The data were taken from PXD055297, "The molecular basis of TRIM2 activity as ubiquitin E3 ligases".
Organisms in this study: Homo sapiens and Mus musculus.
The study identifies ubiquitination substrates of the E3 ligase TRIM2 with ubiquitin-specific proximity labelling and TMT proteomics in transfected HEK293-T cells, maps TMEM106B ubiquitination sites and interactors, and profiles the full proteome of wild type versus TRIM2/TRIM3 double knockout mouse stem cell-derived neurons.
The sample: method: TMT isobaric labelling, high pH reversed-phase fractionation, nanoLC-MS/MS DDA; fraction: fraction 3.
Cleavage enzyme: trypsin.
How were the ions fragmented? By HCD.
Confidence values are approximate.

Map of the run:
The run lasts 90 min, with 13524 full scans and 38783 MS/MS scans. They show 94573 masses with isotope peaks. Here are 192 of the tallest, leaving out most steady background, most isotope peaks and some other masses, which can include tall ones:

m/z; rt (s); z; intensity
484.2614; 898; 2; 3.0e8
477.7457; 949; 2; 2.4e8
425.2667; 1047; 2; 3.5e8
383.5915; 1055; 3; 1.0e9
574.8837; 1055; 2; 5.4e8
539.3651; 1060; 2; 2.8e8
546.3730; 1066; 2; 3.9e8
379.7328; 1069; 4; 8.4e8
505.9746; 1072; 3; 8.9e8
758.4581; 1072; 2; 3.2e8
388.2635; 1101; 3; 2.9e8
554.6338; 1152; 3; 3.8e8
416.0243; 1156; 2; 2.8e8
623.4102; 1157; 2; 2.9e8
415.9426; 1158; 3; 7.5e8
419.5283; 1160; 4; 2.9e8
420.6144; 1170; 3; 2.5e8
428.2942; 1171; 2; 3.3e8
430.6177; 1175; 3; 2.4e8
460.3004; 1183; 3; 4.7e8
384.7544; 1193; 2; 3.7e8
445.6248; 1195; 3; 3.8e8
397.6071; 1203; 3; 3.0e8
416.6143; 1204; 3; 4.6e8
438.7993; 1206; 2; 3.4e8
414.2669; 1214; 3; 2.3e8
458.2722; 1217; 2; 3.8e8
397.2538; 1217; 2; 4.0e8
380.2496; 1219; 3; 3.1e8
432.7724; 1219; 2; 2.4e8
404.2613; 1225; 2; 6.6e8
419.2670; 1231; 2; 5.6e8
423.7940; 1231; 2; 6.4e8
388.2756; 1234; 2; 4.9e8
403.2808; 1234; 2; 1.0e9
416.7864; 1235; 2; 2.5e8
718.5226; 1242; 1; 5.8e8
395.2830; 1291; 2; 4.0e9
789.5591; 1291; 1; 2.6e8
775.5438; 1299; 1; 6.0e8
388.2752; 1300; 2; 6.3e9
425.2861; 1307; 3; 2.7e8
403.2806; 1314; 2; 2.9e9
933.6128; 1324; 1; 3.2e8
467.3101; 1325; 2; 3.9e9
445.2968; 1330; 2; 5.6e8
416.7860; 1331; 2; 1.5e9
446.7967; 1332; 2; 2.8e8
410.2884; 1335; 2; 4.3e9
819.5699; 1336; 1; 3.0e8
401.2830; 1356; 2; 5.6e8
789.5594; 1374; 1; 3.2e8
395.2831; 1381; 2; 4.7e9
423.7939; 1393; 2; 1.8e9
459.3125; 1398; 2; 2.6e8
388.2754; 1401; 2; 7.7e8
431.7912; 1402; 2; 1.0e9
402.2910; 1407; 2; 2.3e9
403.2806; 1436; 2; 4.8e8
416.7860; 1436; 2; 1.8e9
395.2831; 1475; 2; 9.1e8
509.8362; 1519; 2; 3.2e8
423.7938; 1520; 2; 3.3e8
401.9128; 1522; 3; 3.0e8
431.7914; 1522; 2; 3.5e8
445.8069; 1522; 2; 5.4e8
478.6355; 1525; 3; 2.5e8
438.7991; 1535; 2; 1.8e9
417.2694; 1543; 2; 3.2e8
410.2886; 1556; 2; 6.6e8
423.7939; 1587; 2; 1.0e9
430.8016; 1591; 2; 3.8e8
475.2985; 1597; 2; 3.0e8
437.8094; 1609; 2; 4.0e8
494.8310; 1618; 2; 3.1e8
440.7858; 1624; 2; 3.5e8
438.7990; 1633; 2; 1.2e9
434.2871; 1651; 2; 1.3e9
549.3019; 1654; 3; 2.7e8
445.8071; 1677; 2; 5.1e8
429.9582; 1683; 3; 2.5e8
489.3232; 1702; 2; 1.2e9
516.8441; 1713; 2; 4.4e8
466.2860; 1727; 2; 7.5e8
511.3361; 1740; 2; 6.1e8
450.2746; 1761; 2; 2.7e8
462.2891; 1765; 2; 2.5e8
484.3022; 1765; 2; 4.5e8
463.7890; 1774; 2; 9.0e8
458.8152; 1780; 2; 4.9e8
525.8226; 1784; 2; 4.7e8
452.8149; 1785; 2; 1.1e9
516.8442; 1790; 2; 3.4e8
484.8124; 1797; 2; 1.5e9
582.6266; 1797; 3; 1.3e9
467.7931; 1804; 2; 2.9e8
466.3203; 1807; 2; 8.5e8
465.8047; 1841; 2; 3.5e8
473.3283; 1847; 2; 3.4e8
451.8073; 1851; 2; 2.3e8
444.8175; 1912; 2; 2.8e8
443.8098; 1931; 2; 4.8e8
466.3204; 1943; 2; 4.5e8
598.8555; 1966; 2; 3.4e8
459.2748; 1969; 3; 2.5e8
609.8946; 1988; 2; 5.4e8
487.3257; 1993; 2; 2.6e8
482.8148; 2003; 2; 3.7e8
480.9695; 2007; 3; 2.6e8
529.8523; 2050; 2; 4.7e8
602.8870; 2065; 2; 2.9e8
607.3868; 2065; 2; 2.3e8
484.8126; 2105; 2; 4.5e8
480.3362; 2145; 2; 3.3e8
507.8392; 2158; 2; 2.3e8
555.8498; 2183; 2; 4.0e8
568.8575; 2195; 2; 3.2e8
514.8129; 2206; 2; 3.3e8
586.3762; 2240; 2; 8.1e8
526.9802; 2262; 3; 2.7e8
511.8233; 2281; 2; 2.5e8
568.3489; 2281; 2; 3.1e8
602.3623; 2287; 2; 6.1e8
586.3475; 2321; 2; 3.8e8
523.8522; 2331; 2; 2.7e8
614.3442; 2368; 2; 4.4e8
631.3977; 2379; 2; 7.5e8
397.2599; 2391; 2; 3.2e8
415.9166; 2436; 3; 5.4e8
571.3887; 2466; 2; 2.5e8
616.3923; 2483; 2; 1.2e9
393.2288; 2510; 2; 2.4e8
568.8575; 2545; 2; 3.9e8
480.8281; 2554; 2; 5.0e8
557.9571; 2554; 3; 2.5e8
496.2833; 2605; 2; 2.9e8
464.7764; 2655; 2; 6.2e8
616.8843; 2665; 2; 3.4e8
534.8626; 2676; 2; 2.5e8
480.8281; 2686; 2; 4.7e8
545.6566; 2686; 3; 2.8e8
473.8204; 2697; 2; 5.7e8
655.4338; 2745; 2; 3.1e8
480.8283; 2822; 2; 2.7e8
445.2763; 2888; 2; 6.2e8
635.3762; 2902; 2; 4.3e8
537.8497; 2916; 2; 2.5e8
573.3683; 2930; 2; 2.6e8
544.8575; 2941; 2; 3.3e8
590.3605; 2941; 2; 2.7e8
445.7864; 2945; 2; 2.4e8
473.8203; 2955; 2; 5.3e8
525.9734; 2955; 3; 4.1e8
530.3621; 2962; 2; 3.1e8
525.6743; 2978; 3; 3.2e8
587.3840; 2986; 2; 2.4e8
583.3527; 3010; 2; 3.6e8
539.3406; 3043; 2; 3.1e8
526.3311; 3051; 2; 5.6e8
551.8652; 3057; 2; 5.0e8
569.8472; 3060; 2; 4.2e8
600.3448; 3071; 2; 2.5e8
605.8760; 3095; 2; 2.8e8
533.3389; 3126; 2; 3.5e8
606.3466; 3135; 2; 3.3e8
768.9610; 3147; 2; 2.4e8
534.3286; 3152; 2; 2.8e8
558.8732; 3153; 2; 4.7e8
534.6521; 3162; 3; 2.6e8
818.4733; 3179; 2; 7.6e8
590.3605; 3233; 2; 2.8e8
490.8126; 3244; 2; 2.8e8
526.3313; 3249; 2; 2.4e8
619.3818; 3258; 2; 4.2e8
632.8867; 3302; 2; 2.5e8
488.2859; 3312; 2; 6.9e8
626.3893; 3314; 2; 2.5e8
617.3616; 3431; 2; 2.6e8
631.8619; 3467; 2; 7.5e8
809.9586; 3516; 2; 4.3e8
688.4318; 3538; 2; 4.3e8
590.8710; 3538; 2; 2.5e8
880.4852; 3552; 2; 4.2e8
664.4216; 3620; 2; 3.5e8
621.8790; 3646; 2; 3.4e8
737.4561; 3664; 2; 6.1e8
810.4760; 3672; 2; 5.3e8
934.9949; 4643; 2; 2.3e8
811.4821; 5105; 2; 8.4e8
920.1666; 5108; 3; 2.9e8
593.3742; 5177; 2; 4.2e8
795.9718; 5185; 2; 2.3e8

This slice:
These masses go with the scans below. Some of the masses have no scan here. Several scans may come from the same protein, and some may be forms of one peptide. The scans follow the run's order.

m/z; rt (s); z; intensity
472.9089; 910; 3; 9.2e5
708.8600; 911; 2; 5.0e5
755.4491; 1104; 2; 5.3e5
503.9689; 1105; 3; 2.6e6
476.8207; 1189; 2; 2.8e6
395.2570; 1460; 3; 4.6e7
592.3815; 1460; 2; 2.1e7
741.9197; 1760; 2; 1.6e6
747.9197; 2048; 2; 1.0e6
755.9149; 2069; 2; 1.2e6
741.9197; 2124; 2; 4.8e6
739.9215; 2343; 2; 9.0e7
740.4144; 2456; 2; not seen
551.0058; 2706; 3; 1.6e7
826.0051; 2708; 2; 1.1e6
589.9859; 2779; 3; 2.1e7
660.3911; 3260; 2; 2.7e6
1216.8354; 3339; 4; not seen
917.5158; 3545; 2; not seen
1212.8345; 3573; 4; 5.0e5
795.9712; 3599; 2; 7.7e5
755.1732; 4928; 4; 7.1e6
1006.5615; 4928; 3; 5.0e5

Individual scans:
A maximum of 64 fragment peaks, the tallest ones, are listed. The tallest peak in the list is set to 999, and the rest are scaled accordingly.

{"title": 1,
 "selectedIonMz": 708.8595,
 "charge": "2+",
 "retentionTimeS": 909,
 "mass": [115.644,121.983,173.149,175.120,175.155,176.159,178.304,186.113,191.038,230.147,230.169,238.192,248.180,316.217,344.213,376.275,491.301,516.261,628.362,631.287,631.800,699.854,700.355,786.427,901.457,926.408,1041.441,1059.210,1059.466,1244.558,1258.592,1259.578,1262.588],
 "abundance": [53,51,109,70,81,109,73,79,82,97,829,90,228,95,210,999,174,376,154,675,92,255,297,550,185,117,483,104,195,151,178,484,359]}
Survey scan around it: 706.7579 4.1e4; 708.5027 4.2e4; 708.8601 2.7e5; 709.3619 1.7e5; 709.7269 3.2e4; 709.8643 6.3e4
Peptide: [TMT6plex]-NGDDGTHDK[TMT6plex] (99%)
From: Apoptotic chromatin condensation inducer in the nucleus (Acin1, Q9JIX8)
Ion assignments: cleaved tag (230.169); a1 (316.217); b1 (344.213); y1 (376.275); y2 (491.301); b3 (516.261); y3 (628.362); b4 (631.287); p-H2O^2 (699.854); p-H2O^2+i (700.355); y5 (786.427); y6 (901.457); b7 (926.408); b8 (1041.441)

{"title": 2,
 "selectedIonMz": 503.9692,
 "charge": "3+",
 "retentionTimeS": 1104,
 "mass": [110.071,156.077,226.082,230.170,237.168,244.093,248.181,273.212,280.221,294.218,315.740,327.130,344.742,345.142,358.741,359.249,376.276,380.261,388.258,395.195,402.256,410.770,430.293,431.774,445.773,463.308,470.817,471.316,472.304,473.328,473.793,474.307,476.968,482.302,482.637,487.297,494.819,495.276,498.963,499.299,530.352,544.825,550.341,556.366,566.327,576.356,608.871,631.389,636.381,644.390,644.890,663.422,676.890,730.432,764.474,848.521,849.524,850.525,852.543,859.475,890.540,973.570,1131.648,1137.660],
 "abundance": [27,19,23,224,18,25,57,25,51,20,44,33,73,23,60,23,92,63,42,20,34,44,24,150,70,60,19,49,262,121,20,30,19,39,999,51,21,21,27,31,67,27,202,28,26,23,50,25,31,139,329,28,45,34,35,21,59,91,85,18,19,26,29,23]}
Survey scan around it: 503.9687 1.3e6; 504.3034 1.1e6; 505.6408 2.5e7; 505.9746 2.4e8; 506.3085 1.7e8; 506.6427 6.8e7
Peptide: [TMT6plex]-K[TMT6plex]ESSM[Oxidation]PK[TMT6plex] (90%)
From: Apoptotic chromatin condensation inducer in the nucleus (Acin1, Q9JIX8)
Ion assignments: cleaved tag (230.170); y2^2 (237.168); b1^2 (294.218); b2^2 (358.741); y1-NH3 (359.249); y1 (376.276); b3^2 (402.256); b4^2 (445.773); y2 (473.328); p-CH4SO^3 (482.637); y3-CH4SO (556.366); y5-CH4SO (730.432); y6-CH4SO (859.475); b4 (890.540); b5-CH4SO (973.570)

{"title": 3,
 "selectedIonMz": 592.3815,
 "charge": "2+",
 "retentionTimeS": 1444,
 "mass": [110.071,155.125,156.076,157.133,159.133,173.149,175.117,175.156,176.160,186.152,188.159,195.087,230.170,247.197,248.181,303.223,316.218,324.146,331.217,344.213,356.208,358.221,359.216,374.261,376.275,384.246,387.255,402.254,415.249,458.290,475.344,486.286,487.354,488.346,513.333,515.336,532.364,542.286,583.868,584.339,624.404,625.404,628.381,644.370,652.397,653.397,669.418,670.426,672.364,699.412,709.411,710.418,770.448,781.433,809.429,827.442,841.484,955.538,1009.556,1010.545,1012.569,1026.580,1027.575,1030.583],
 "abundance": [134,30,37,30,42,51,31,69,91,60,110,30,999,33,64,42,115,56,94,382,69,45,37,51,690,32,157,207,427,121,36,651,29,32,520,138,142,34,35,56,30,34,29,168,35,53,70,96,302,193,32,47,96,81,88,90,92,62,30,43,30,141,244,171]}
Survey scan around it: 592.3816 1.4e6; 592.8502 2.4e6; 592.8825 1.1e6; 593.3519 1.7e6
Peptide: [TMT6plex]-TALHGVK[TMT6plex] (99%)
From: Apoptotic chromatin condensation inducer in the nucleus (Acin1, Q9JIX8)
Ion assignments: imm H (110.071); cleaved tag (230.170); a1 (303.223); b1 (331.217); a2 (374.261); y1 (376.275); b2-H2O (384.246); b2 (402.254); y2 (475.344); b3 (515.336); y3 (532.364); p-NH3^2 (583.868); a4 (624.404); b4 (652.397); y4 (669.418); b5 (709.411)

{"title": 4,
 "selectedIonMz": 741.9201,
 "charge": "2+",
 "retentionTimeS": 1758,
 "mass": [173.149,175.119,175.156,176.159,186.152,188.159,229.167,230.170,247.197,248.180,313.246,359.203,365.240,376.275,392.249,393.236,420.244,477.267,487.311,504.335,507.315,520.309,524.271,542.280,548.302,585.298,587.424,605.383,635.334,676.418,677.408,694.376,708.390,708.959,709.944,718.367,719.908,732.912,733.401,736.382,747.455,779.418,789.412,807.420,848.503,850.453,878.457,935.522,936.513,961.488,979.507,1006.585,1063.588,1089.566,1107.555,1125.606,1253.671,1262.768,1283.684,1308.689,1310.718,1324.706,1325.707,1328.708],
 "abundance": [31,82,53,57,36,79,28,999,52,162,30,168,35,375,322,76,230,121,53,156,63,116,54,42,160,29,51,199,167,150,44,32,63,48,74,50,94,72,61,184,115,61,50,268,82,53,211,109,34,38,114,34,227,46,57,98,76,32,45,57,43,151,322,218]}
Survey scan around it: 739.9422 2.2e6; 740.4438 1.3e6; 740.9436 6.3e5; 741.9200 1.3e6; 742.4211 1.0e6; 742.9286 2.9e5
Peptide: [TMT6plex]-W[Trp->Kynurenin]GASTAATQK[TMT6plex] (90%)
From: Apoptotic chromatin condensation inducer in the nucleus (Acin1, Q9JIX8)
Ion assignments: cleaved tag (230.170); y1 (376.275); a1 (392.249); b1 (420.244); b2 (477.267); y2-NH3 (487.311); y2 (504.335); a3 (520.309); b3 (548.302); y3 (605.383); b4 (635.334); y4 (676.418); a5 (708.390); b5-H2O (718.367); p-H2O^2 (732.912); p-NH3^2 (733.401); b5 (736.382); y5 (747.455); b6-H2O (789.412); b6 (807.420); y6 (848.503); b7 (878.457); b8-H2O (961.488); b8 (979.507); y9 (1063.588); b9 (1107.555)

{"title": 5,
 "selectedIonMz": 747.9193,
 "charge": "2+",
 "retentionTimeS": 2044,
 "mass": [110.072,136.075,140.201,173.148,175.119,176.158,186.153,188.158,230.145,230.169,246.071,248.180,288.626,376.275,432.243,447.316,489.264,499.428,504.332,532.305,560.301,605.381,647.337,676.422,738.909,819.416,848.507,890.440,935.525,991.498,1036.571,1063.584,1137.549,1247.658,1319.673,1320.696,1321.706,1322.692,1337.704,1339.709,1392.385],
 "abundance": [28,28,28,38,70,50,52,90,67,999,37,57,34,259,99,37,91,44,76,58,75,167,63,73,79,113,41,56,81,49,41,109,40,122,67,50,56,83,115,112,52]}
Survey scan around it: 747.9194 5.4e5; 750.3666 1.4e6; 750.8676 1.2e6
Relative to scan 4, this peptide measures about 12.00 Da heavier. The peaks in common include scan 4's y1, y2, y3, y4, y6 and y9. Shifted by that mass: scan 4's b1 to 432.243, b2 to 489.264, b3 to 560.301, b4 to 647.337, b6 to 819.416.
Peptide: [TMT6plex]-W[Oxidation]GASTAATQK[TMT6plex] (90%)
From: Apoptotic chromatin condensation inducer in the nucleus (Acin1, Q9JIX8)
Ion assignments: cleaved tag (230.169); y1 (376.275); b1 (432.243); b2 (489.264); y2 (504.332); y9^2 (532.305); b3 (560.301); y3 (605.381); b4 (647.337); y4 (676.422); p-H2O^2 (738.909); b6 (819.416); y6 (848.507); b7 (890.440); y7 (935.525); b8 (991.498); y9 (1063.584)

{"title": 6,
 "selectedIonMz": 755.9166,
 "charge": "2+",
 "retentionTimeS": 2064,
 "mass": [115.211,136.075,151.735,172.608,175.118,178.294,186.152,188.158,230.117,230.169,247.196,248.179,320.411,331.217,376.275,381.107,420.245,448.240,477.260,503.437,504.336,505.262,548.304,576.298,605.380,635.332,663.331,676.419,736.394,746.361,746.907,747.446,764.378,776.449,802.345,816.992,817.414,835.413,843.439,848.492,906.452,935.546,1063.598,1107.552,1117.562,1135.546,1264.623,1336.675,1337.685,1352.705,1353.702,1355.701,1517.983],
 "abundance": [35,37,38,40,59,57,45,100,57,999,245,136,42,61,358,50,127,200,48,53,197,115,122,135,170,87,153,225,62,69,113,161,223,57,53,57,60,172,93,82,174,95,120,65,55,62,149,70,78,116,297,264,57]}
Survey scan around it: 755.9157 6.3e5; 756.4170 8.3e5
Against scan 5, this peptide measures about 15.99 Da heavier. Recurring here: that scan's y1, y2, y3, y4, y6 and y9. Shifted by that mass: that scan's b1 to 448.240, b2 to 505.262, b3 to 576.298, b4 to 663.331, b6 to 835.413.
Peptide: [TMT6plex]-W[Dioxidation]GASTAATQK[TMT6plex] (90%)
From: Apoptotic chromatin condensation inducer in the nucleus (Acin1, Q9JIX8)
Ion assignments: cleaved tag (230.169); y1 (376.275); a1 (420.245); b1 (448.240); a2 (477.260); y2 (504.336); b2 (505.262); a3 (548.304); b3 (576.298); y3 (605.380); a4 (635.332); b4 (663.331); y4 (676.419); b5-H2O (746.361); p-H2O^2 (746.907); y5 (747.446); b5 (764.378); b6-H2O (817.414); b6 (835.413); y6 (848.492); b7 (906.452); y7 (935.546); y9 (1063.598); b9-H2O (1117.562); b9 (1135.546)

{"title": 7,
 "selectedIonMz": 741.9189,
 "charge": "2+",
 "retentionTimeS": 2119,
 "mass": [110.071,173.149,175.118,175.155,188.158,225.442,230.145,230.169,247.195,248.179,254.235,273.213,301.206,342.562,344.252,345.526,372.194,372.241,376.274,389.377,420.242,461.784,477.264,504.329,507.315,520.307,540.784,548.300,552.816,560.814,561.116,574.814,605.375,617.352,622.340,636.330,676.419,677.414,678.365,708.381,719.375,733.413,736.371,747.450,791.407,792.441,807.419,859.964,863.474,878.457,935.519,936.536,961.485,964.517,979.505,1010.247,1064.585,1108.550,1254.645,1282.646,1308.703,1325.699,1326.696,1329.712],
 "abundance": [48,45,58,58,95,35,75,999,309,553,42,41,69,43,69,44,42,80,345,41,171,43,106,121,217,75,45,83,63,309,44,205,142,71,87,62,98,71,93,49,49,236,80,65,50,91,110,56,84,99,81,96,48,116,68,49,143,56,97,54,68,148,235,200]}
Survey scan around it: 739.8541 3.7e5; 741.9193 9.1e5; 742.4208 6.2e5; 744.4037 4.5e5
The same precursor as scan 4, but 6 min later. Recurring here: scan 4's b6, b7, b8, y1, y2, y3, y4 and y5.
Peptide: [TMT6plex]-W[Trp->Kynurenin]GASTAATQK[TMT6plex] (90%)
From: Apoptotic chromatin condensation inducer in the nucleus (Acin1, Q9JIX8)
Ion assignments: cleaved tag (230.169); y1 (376.274); b1 (420.242); b2 (477.264); y2 (504.329); a3 (520.307); b3 (548.300); y3 (605.375); y4 (676.419); a5 (708.381); p-NH3^2 (733.413); b5 (736.371); y5 (747.450); b6 (807.419); b7 (878.457); y7 (935.519); b8-H2O (961.485); b8 (979.505)

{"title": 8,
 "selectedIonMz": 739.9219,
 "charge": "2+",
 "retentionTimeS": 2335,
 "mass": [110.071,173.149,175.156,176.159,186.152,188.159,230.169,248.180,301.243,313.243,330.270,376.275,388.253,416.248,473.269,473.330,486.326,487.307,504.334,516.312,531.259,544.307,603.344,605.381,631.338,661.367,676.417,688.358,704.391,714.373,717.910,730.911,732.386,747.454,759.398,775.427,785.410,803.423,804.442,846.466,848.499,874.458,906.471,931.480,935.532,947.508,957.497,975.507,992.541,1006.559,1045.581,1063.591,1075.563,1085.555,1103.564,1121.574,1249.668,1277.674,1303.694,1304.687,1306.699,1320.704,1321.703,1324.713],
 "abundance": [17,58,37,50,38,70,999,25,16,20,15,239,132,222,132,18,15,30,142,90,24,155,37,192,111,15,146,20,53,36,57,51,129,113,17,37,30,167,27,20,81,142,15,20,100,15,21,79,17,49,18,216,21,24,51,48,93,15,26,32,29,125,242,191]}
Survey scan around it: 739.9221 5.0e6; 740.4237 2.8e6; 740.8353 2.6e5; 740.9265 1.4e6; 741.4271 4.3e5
Relative to scan 7, this peptide measures about 3.99 Da lighter. Recurring here: that scan's y1, y2, y3, y4, y5 and y7. Shifted by that mass: that scan's b1 to 416.248, b2 to 473.269, b3 to 544.307, b5 to 732.386, b6 to 803.423.
Peptide: [TMT6plex]-WGASTAATQK[TMT6plex] (99%)
From: Apoptotic chromatin condensation inducer in the nucleus (Acin1, Q9JIX8)
Ion assignments: cleaved tag (230.169); y1 (376.275); a1 (388.253); b1 (416.248); b2 (473.269); y2-H2O (486.326); y2-NH3 (487.307); y2 (504.334); a3 (516.312); b3 (544.307); a4 (603.344); y3 (605.381); b4 (631.338); y4 (676.417); a5 (704.391); b5-H2O (714.373); p-H2O^2 (730.911); b5 (732.386); y5 (747.454); a6 (775.427); b6-H2O (785.410); b6 (803.423); a7 (846.466); y6 (848.499); b7 (874.458); y7 (935.532); a8 (947.508); b8-H2O (957.497); b8 (975.507); y9-H2O (1045.581); y9 (1063.591); a9 (1075.563); b9-H2O (1085.555); b9 (1103.564)

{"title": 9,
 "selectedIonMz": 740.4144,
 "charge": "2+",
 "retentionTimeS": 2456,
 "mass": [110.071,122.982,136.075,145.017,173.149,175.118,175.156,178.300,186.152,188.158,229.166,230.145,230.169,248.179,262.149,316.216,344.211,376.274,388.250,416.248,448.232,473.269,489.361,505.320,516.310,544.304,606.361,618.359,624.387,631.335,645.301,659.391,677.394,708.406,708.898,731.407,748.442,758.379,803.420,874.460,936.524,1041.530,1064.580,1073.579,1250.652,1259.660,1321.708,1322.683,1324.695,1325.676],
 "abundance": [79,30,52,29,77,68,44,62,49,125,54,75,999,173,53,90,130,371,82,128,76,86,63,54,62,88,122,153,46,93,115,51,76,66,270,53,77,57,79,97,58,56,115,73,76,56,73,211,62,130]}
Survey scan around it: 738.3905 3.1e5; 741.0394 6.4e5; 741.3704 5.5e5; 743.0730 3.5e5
Relative to scan 8, this peptide measures about 0.98 Da heavier. The peaks in common include that scan's b1, b2, b3, b4, b6, b7 and y1. Moved by the same mass: that scan's y2 to 505.320, y3 to 606.361, y4 to 677.394, y5 to 748.442, y7 to 936.524.
Peptide: [TMT6plex]-WGASTAATQ[Deamidated]K[TMT6plex] (99%)
From: Apoptotic chromatin condensation inducer in the nucleus (Acin1, Q9JIX8)
Ion assignments: cleaved tag (230.169); y1 (376.274); a1 (388.250); b1 (416.248); b2 (473.269); y2 (505.320); a3 (516.310); b3 (544.304); y3 (606.361); b4 (631.335); y4-H2O (659.391); y4 (677.394); p-H2O^2 (731.407); y5 (748.442); b6 (803.420); b7 (874.460); y7 (936.524); y9 (1064.580)

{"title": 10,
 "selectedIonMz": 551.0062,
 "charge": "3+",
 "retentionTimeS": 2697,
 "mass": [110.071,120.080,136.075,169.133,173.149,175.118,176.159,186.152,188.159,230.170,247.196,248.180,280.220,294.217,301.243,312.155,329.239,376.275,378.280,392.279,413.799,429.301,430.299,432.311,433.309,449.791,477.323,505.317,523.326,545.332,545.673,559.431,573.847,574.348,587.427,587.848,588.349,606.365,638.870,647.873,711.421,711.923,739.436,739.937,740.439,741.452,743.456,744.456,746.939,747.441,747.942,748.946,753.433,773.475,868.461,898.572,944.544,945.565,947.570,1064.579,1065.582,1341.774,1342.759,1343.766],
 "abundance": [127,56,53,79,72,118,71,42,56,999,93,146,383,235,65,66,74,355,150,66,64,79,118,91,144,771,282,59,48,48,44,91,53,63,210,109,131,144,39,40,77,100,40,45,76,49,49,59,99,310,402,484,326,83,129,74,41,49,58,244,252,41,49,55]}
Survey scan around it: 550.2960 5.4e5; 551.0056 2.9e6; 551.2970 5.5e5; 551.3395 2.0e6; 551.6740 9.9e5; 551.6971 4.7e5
Peptide: [TMT6plex]-K[TMT6plex]PVDFETK[TMT6plex] (99%)
From: Cadherin-11 (Cdh11, P55288)
Ion assignments: imm F (120.080); cleaved tag (230.170); b1^2 (294.217); int PVD (312.155); y1 (376.275); b3^2 (392.279); b4^2 (449.791); y2 (477.323); b5^2 (523.326); p-NH3^3 (545.332); a1 (559.431); b1 (587.427); b6^2 (587.848); y3-H2O (588.349); y3 (606.365); y4 (753.433); y5 (868.461); b4 (898.572); y7 (1064.579); y7+i (1065.582)

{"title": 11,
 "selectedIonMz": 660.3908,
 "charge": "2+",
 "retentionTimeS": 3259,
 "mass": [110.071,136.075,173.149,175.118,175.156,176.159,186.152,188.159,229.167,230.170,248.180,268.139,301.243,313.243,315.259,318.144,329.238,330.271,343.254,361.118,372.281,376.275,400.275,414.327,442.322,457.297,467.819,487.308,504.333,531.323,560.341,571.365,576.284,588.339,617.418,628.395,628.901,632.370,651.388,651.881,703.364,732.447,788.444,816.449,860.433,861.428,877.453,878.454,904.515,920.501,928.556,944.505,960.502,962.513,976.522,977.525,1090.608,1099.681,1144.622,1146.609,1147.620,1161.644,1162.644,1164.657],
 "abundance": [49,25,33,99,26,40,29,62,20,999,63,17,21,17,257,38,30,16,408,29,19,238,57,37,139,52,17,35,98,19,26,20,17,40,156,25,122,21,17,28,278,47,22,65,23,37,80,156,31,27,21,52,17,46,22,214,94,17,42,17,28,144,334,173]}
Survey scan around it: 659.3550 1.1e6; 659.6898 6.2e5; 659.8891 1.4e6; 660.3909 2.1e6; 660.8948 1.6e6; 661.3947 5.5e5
Peptide: [TMT6plex]-LNMLNEK[TMT6plex] (75%)
From: Myosin light chain kinase 3 (MYLK3, Q32MK0, Homo sapiens), if the peptide is right
Ion assignments: cleaved tag (230.170); a1 (315.259); b1 (343.254); y1 (376.275); b2 (457.297); y2-H2O (487.308); a3 (560.341); b3 (588.339); p-H2O^2 (651.388); p-NH3^2 (651.881); y4 (732.447); b6 (944.505); y6-NH3 (960.502); y6 (977.525)

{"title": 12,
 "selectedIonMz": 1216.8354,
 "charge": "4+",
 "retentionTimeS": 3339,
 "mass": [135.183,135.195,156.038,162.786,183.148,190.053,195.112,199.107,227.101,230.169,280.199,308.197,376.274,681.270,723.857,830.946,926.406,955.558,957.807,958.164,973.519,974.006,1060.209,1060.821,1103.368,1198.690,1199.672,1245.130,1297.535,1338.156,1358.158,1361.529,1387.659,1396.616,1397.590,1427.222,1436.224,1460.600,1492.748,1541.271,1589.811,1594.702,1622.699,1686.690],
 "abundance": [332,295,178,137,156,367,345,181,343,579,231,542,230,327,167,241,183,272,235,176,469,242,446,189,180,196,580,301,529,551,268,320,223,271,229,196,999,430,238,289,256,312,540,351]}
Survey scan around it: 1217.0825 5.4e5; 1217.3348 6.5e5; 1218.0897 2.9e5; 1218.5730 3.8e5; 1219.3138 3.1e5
Peptide: [Acetyl]-M[Oxidation]DTSENRPENEVPEPPLPVADQVSNDERPEGGAEEEEK[TMT6plex]K[TMT6plex] (90%)
From: Apoptotic chromatin condensation inducer in the nucleus (Acin1, Q9JIX8)
Ion assignments: b1 (190.053); int PP (195.112); int PE-CO (199.107); int PE (227.101); cleaved tag (230.169); int PPL (308.197); y1 (376.274); b11^2 (681.270); y11^2 (830.946); y22^3 (957.807); y13^2 (973.519); y25^3 (1060.209); y18^2 (1245.130); b11-CH4SO (1297.535); y20^2 (1338.156); b11 (1361.529); y22-H2O^2 (1427.222); y22^2 (1436.224); b12 (1460.600); y23^2 (1492.748); y24^2 (1541.271); y25^2 (1589.811); b14-CH4SO (1622.699); b14 (1686.690)

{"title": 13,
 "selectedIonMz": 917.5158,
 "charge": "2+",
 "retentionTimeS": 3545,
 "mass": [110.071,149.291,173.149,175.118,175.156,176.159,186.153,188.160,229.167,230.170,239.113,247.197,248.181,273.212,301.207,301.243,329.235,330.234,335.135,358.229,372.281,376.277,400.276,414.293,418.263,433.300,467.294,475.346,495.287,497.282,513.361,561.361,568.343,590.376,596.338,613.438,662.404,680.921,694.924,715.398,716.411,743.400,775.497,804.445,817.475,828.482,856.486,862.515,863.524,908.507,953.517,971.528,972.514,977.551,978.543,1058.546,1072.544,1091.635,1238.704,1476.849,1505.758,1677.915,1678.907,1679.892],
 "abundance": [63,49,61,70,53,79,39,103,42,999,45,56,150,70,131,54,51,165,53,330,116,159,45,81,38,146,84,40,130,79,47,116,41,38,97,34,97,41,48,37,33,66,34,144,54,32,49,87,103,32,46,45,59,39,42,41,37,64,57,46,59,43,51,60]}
Peptide: [TMT6plex]-QHTFIDSLTQGK[TMT6plex] with an M+1 precursor (99%)
From: Cytochrome P450 20A1 (Cyp20a1, Q8BKE6)
Ion assignments: imm H (110.071); cleaved tag (230.170); a1 (330.234); b1 (358.229); y1 (376.277); y2 (433.300); a2 (467.294); b2 (495.287); y3 (561.361); a3 (568.343); b3 (596.338); y4 (662.404); b4 (743.400); y5 (775.497); b5 (856.486); y6 (862.515); y6+i (863.524); p-NH3^2 (908.507); b6-H2O (953.517); b6 (971.528); y7 (977.551); b7 (1058.546)

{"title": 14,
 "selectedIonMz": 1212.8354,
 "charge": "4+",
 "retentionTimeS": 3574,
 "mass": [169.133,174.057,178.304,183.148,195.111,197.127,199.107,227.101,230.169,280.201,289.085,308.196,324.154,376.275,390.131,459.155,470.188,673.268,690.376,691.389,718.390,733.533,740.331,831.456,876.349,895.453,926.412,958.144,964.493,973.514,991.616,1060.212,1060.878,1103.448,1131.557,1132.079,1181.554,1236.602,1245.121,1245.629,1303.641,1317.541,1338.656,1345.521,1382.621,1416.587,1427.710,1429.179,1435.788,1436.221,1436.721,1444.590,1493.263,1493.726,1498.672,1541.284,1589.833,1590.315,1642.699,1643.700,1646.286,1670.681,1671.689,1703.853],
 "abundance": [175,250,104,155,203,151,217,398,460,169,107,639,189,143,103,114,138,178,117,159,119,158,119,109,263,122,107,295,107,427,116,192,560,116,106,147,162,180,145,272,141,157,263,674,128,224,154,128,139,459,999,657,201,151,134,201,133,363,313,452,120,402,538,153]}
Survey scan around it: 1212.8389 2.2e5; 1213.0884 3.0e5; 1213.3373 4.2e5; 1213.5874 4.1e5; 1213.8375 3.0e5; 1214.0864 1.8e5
Compared with scan 12, the neutral mass is about 16.00 Da lighter. Recurring here: scan 12's y1, y13^2, y18^2, y22^2, y24^2 and y25^3. Moved by the same mass, divided by the ion's charge: that scan's b1 to 174.057, b11 to 1345.521, b11^2 to 673.268, b12 to 1444.590, b14 to 1670.681.
Peptide: [Acetyl]-MDTSENRPENEVPEPPLPVADQVSNDERPEGGAEEEEK[TMT6plex]K[TMT6plex] (90%)
From: Apoptotic chromatin condensation inducer in the nucleus (Acin1, Q9JIX8)
Ion assignments: b1 (174.057); cleaved tag (230.169); b2 (289.085); int PPL (308.196); int PEP (324.154); y1 (376.275); b3 (390.131); b4-H2O (459.155); int PENE (470.188); b11^2 (673.268); y2 (733.533); b7 (876.349); y13^2 (973.514); y4 (991.616); y25^3 (1060.212); y16^2 (1131.557); y18-NH3^2 (1236.602); y18^2 (1245.121); y18^2+i (1245.629); a11 (1317.541); b11 (1345.521); y22-NH3^2 (1427.710); y22^2 (1436.221); y22^2+i (1436.721); b12 (1444.590); y24^2 (1541.284); a14 (1642.699); a14+i (1643.700); b14 (1670.681); b14+i (1671.689)

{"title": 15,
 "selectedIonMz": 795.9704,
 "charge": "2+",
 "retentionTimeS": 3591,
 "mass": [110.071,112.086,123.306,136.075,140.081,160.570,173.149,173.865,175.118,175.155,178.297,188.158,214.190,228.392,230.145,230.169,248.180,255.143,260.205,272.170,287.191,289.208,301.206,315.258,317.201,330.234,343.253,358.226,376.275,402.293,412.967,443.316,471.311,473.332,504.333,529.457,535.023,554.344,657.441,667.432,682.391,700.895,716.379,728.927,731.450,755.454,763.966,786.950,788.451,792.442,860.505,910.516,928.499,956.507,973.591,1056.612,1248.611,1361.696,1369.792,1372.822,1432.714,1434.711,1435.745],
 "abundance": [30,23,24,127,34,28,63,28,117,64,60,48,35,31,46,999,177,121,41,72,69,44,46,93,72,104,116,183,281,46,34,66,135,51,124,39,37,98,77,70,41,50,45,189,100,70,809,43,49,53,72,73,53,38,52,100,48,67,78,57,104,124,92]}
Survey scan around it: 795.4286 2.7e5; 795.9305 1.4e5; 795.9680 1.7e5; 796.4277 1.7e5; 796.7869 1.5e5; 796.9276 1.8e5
Peptide: [TMT6plex]-GALM[Oxidation]LENLQK[TMT6plex] (99%)
From: Apoptotic chromatin condensation inducer in the nucleus (Acin1, Q9JIX8)
Ion assignments: cleaved tag (230.169); b1 (287.191); a2 (330.234); b2 (358.226); y1 (376.275); a3 (443.316); b3 (471.311); y2 (504.333); b5-CH4SO (667.432); y4 (731.450); p-CH4SO^2 (763.966); p-H2O^2 (786.950); y5 (860.505); b7-CH4SO (910.516); b7-H2O (956.507); y6 (973.591)

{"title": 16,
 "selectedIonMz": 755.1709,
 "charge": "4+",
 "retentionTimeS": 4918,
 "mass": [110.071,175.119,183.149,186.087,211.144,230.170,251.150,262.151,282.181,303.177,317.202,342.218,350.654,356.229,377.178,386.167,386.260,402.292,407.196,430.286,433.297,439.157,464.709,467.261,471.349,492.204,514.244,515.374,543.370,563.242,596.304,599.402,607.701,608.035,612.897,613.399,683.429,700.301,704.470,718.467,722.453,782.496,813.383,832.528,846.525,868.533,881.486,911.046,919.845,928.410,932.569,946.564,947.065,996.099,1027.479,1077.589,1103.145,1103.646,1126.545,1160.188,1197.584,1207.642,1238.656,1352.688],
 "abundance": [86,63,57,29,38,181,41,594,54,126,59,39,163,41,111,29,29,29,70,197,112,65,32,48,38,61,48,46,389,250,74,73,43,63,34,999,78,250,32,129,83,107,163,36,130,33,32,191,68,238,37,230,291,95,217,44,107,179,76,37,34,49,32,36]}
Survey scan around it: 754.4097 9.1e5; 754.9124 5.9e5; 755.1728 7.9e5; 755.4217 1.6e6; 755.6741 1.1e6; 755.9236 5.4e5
Peptide: [TMT6plex]-SLIPDIK[TMT6plex]PLAGQEAVVDLHADDSR (99%)
From: Apoptotic chromatin condensation inducer in the nucleus (Acin1, Q9JIX8)
Ion assignments: imm H (110.071); y1 (175.119); int IP-CO (183.149); int GQ (186.087); int IP (211.144); cleaved tag (230.170); int LH (251.150); y2 (262.151); int PLA (282.181); b1 (317.202); y6^2 (350.654); y3 (377.178); int AGQE (386.167); a2 (402.292); y7^2 (407.196); b2 (430.286); int HADD (439.157); y8^2 (464.709); int PLAGQ (467.261); int IK[TMT6plex] (471.349); y4 (492.204); y9^2 (514.244); a3 (515.374); b3 (543.370); y5 (563.242); int PLAGQE (596.304); b7^2 (613.399); int PDIK[TMT6plex] (683.429); y6 (700.301); b9^2 (718.467); b11^2 (782.496); y7 (813.383); b12^2 (846.525); b6 (868.533); b13^2 (911.046); y8 (928.410); b14^2 (946.564); b14^2+i (947.065); b15^2 (996.099); y9 (1027.479); b17^2 (1103.145); b17^2+i (1103.646); y10 (1126.545); y11 (1197.584)

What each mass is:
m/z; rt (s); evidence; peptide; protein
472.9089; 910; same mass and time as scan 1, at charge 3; [TMT6plex]-NGDDGTHDK[TMT6plex]; Acin1
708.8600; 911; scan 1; [TMT6plex]-NGDDGTHDK[TMT6plex]; Acin1
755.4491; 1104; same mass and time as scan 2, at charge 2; [TMT6plex]-K[TMT6plex]ESSM[Oxidation]PK[TMT6plex]; Acin1
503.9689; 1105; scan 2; [TMT6plex]-K[TMT6plex]ESSM[Oxidation]PK[TMT6plex]; Acin1
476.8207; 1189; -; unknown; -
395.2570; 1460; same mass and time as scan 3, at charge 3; [TMT6plex]-TALHGVK[TMT6plex]; Acin1
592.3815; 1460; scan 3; [TMT6plex]-TALHGVK[TMT6plex]; Acin1
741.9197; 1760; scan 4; [TMT6plex]-W[Trp->Kynurenin]GASTAATQK[TMT6plex]; Acin1
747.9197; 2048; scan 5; [TMT6plex]-W[Oxidation]GASTAATQK[TMT6plex]; Acin1
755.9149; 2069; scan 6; [TMT6plex]-W[Dioxidation]GASTAATQK[TMT6plex]; Acin1
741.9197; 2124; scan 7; [TMT6plex]-W[Trp->Kynurenin]GASTAATQK[TMT6plex]; Acin1
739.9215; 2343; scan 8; [TMT6plex]-WGASTAATQK[TMT6plex]; Acin1
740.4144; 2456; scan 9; [TMT6plex]-WGASTAATQ[Deamidated]K[TMT6plex]; Acin1
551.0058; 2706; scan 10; [TMT6plex]-K[TMT6plex]PVDFETK[TMT6plex]; Cdh11
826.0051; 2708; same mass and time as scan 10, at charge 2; [TMT6plex]-K[TMT6plex]PVDFETK[TMT6plex]; Cdh11
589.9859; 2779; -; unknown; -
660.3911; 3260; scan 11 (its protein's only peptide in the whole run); [TMT6plex]-LNMLNEK[TMT6plex] (uncertain); MYLK3, if the peptide is right (rests on one peptide)
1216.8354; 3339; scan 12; [Acetyl]-M[Oxidation]DTSENRPENEVPEPPLPVADQVSNDERPEGGAEEEEK[TMT6plex]K[TMT6plex]; Acin1
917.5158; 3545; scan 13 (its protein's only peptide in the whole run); [TMT6plex]-QHTFIDSLTQGK[TMT6plex] with an M+1 precursor; Cyp20a1 (rests on one peptide)
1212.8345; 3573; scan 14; [Acetyl]-MDTSENRPENEVPEPPLPVADQVSNDERPEGGAEEEEK[TMT6plex]K[TMT6plex]; Acin1
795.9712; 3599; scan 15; [TMT6plex]-GALM[Oxidation]LENLQK[TMT6plex]; Acin1
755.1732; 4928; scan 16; [TMT6plex]-SLIPDIK[TMT6plex]PLAGQEAVVDLHADDSR; Acin1
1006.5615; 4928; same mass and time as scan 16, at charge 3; [TMT6plex]-SLIPDIK[TMT6plex]PLAGQEAVVDLHADDSR; Acin1

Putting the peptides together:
- Scans 1, 2, 3, 4, 5, 6, 7, 8, 9, 12, 14, 15 and 16: 7 peptides of Apoptotic chromatin condensation inducer in the nucleus (Acin1, Q9JIX8). These scans cover residues 104-113, 774-818, 851-860, 873-896, 905-913 and 1066-1072 of its 1338 residues.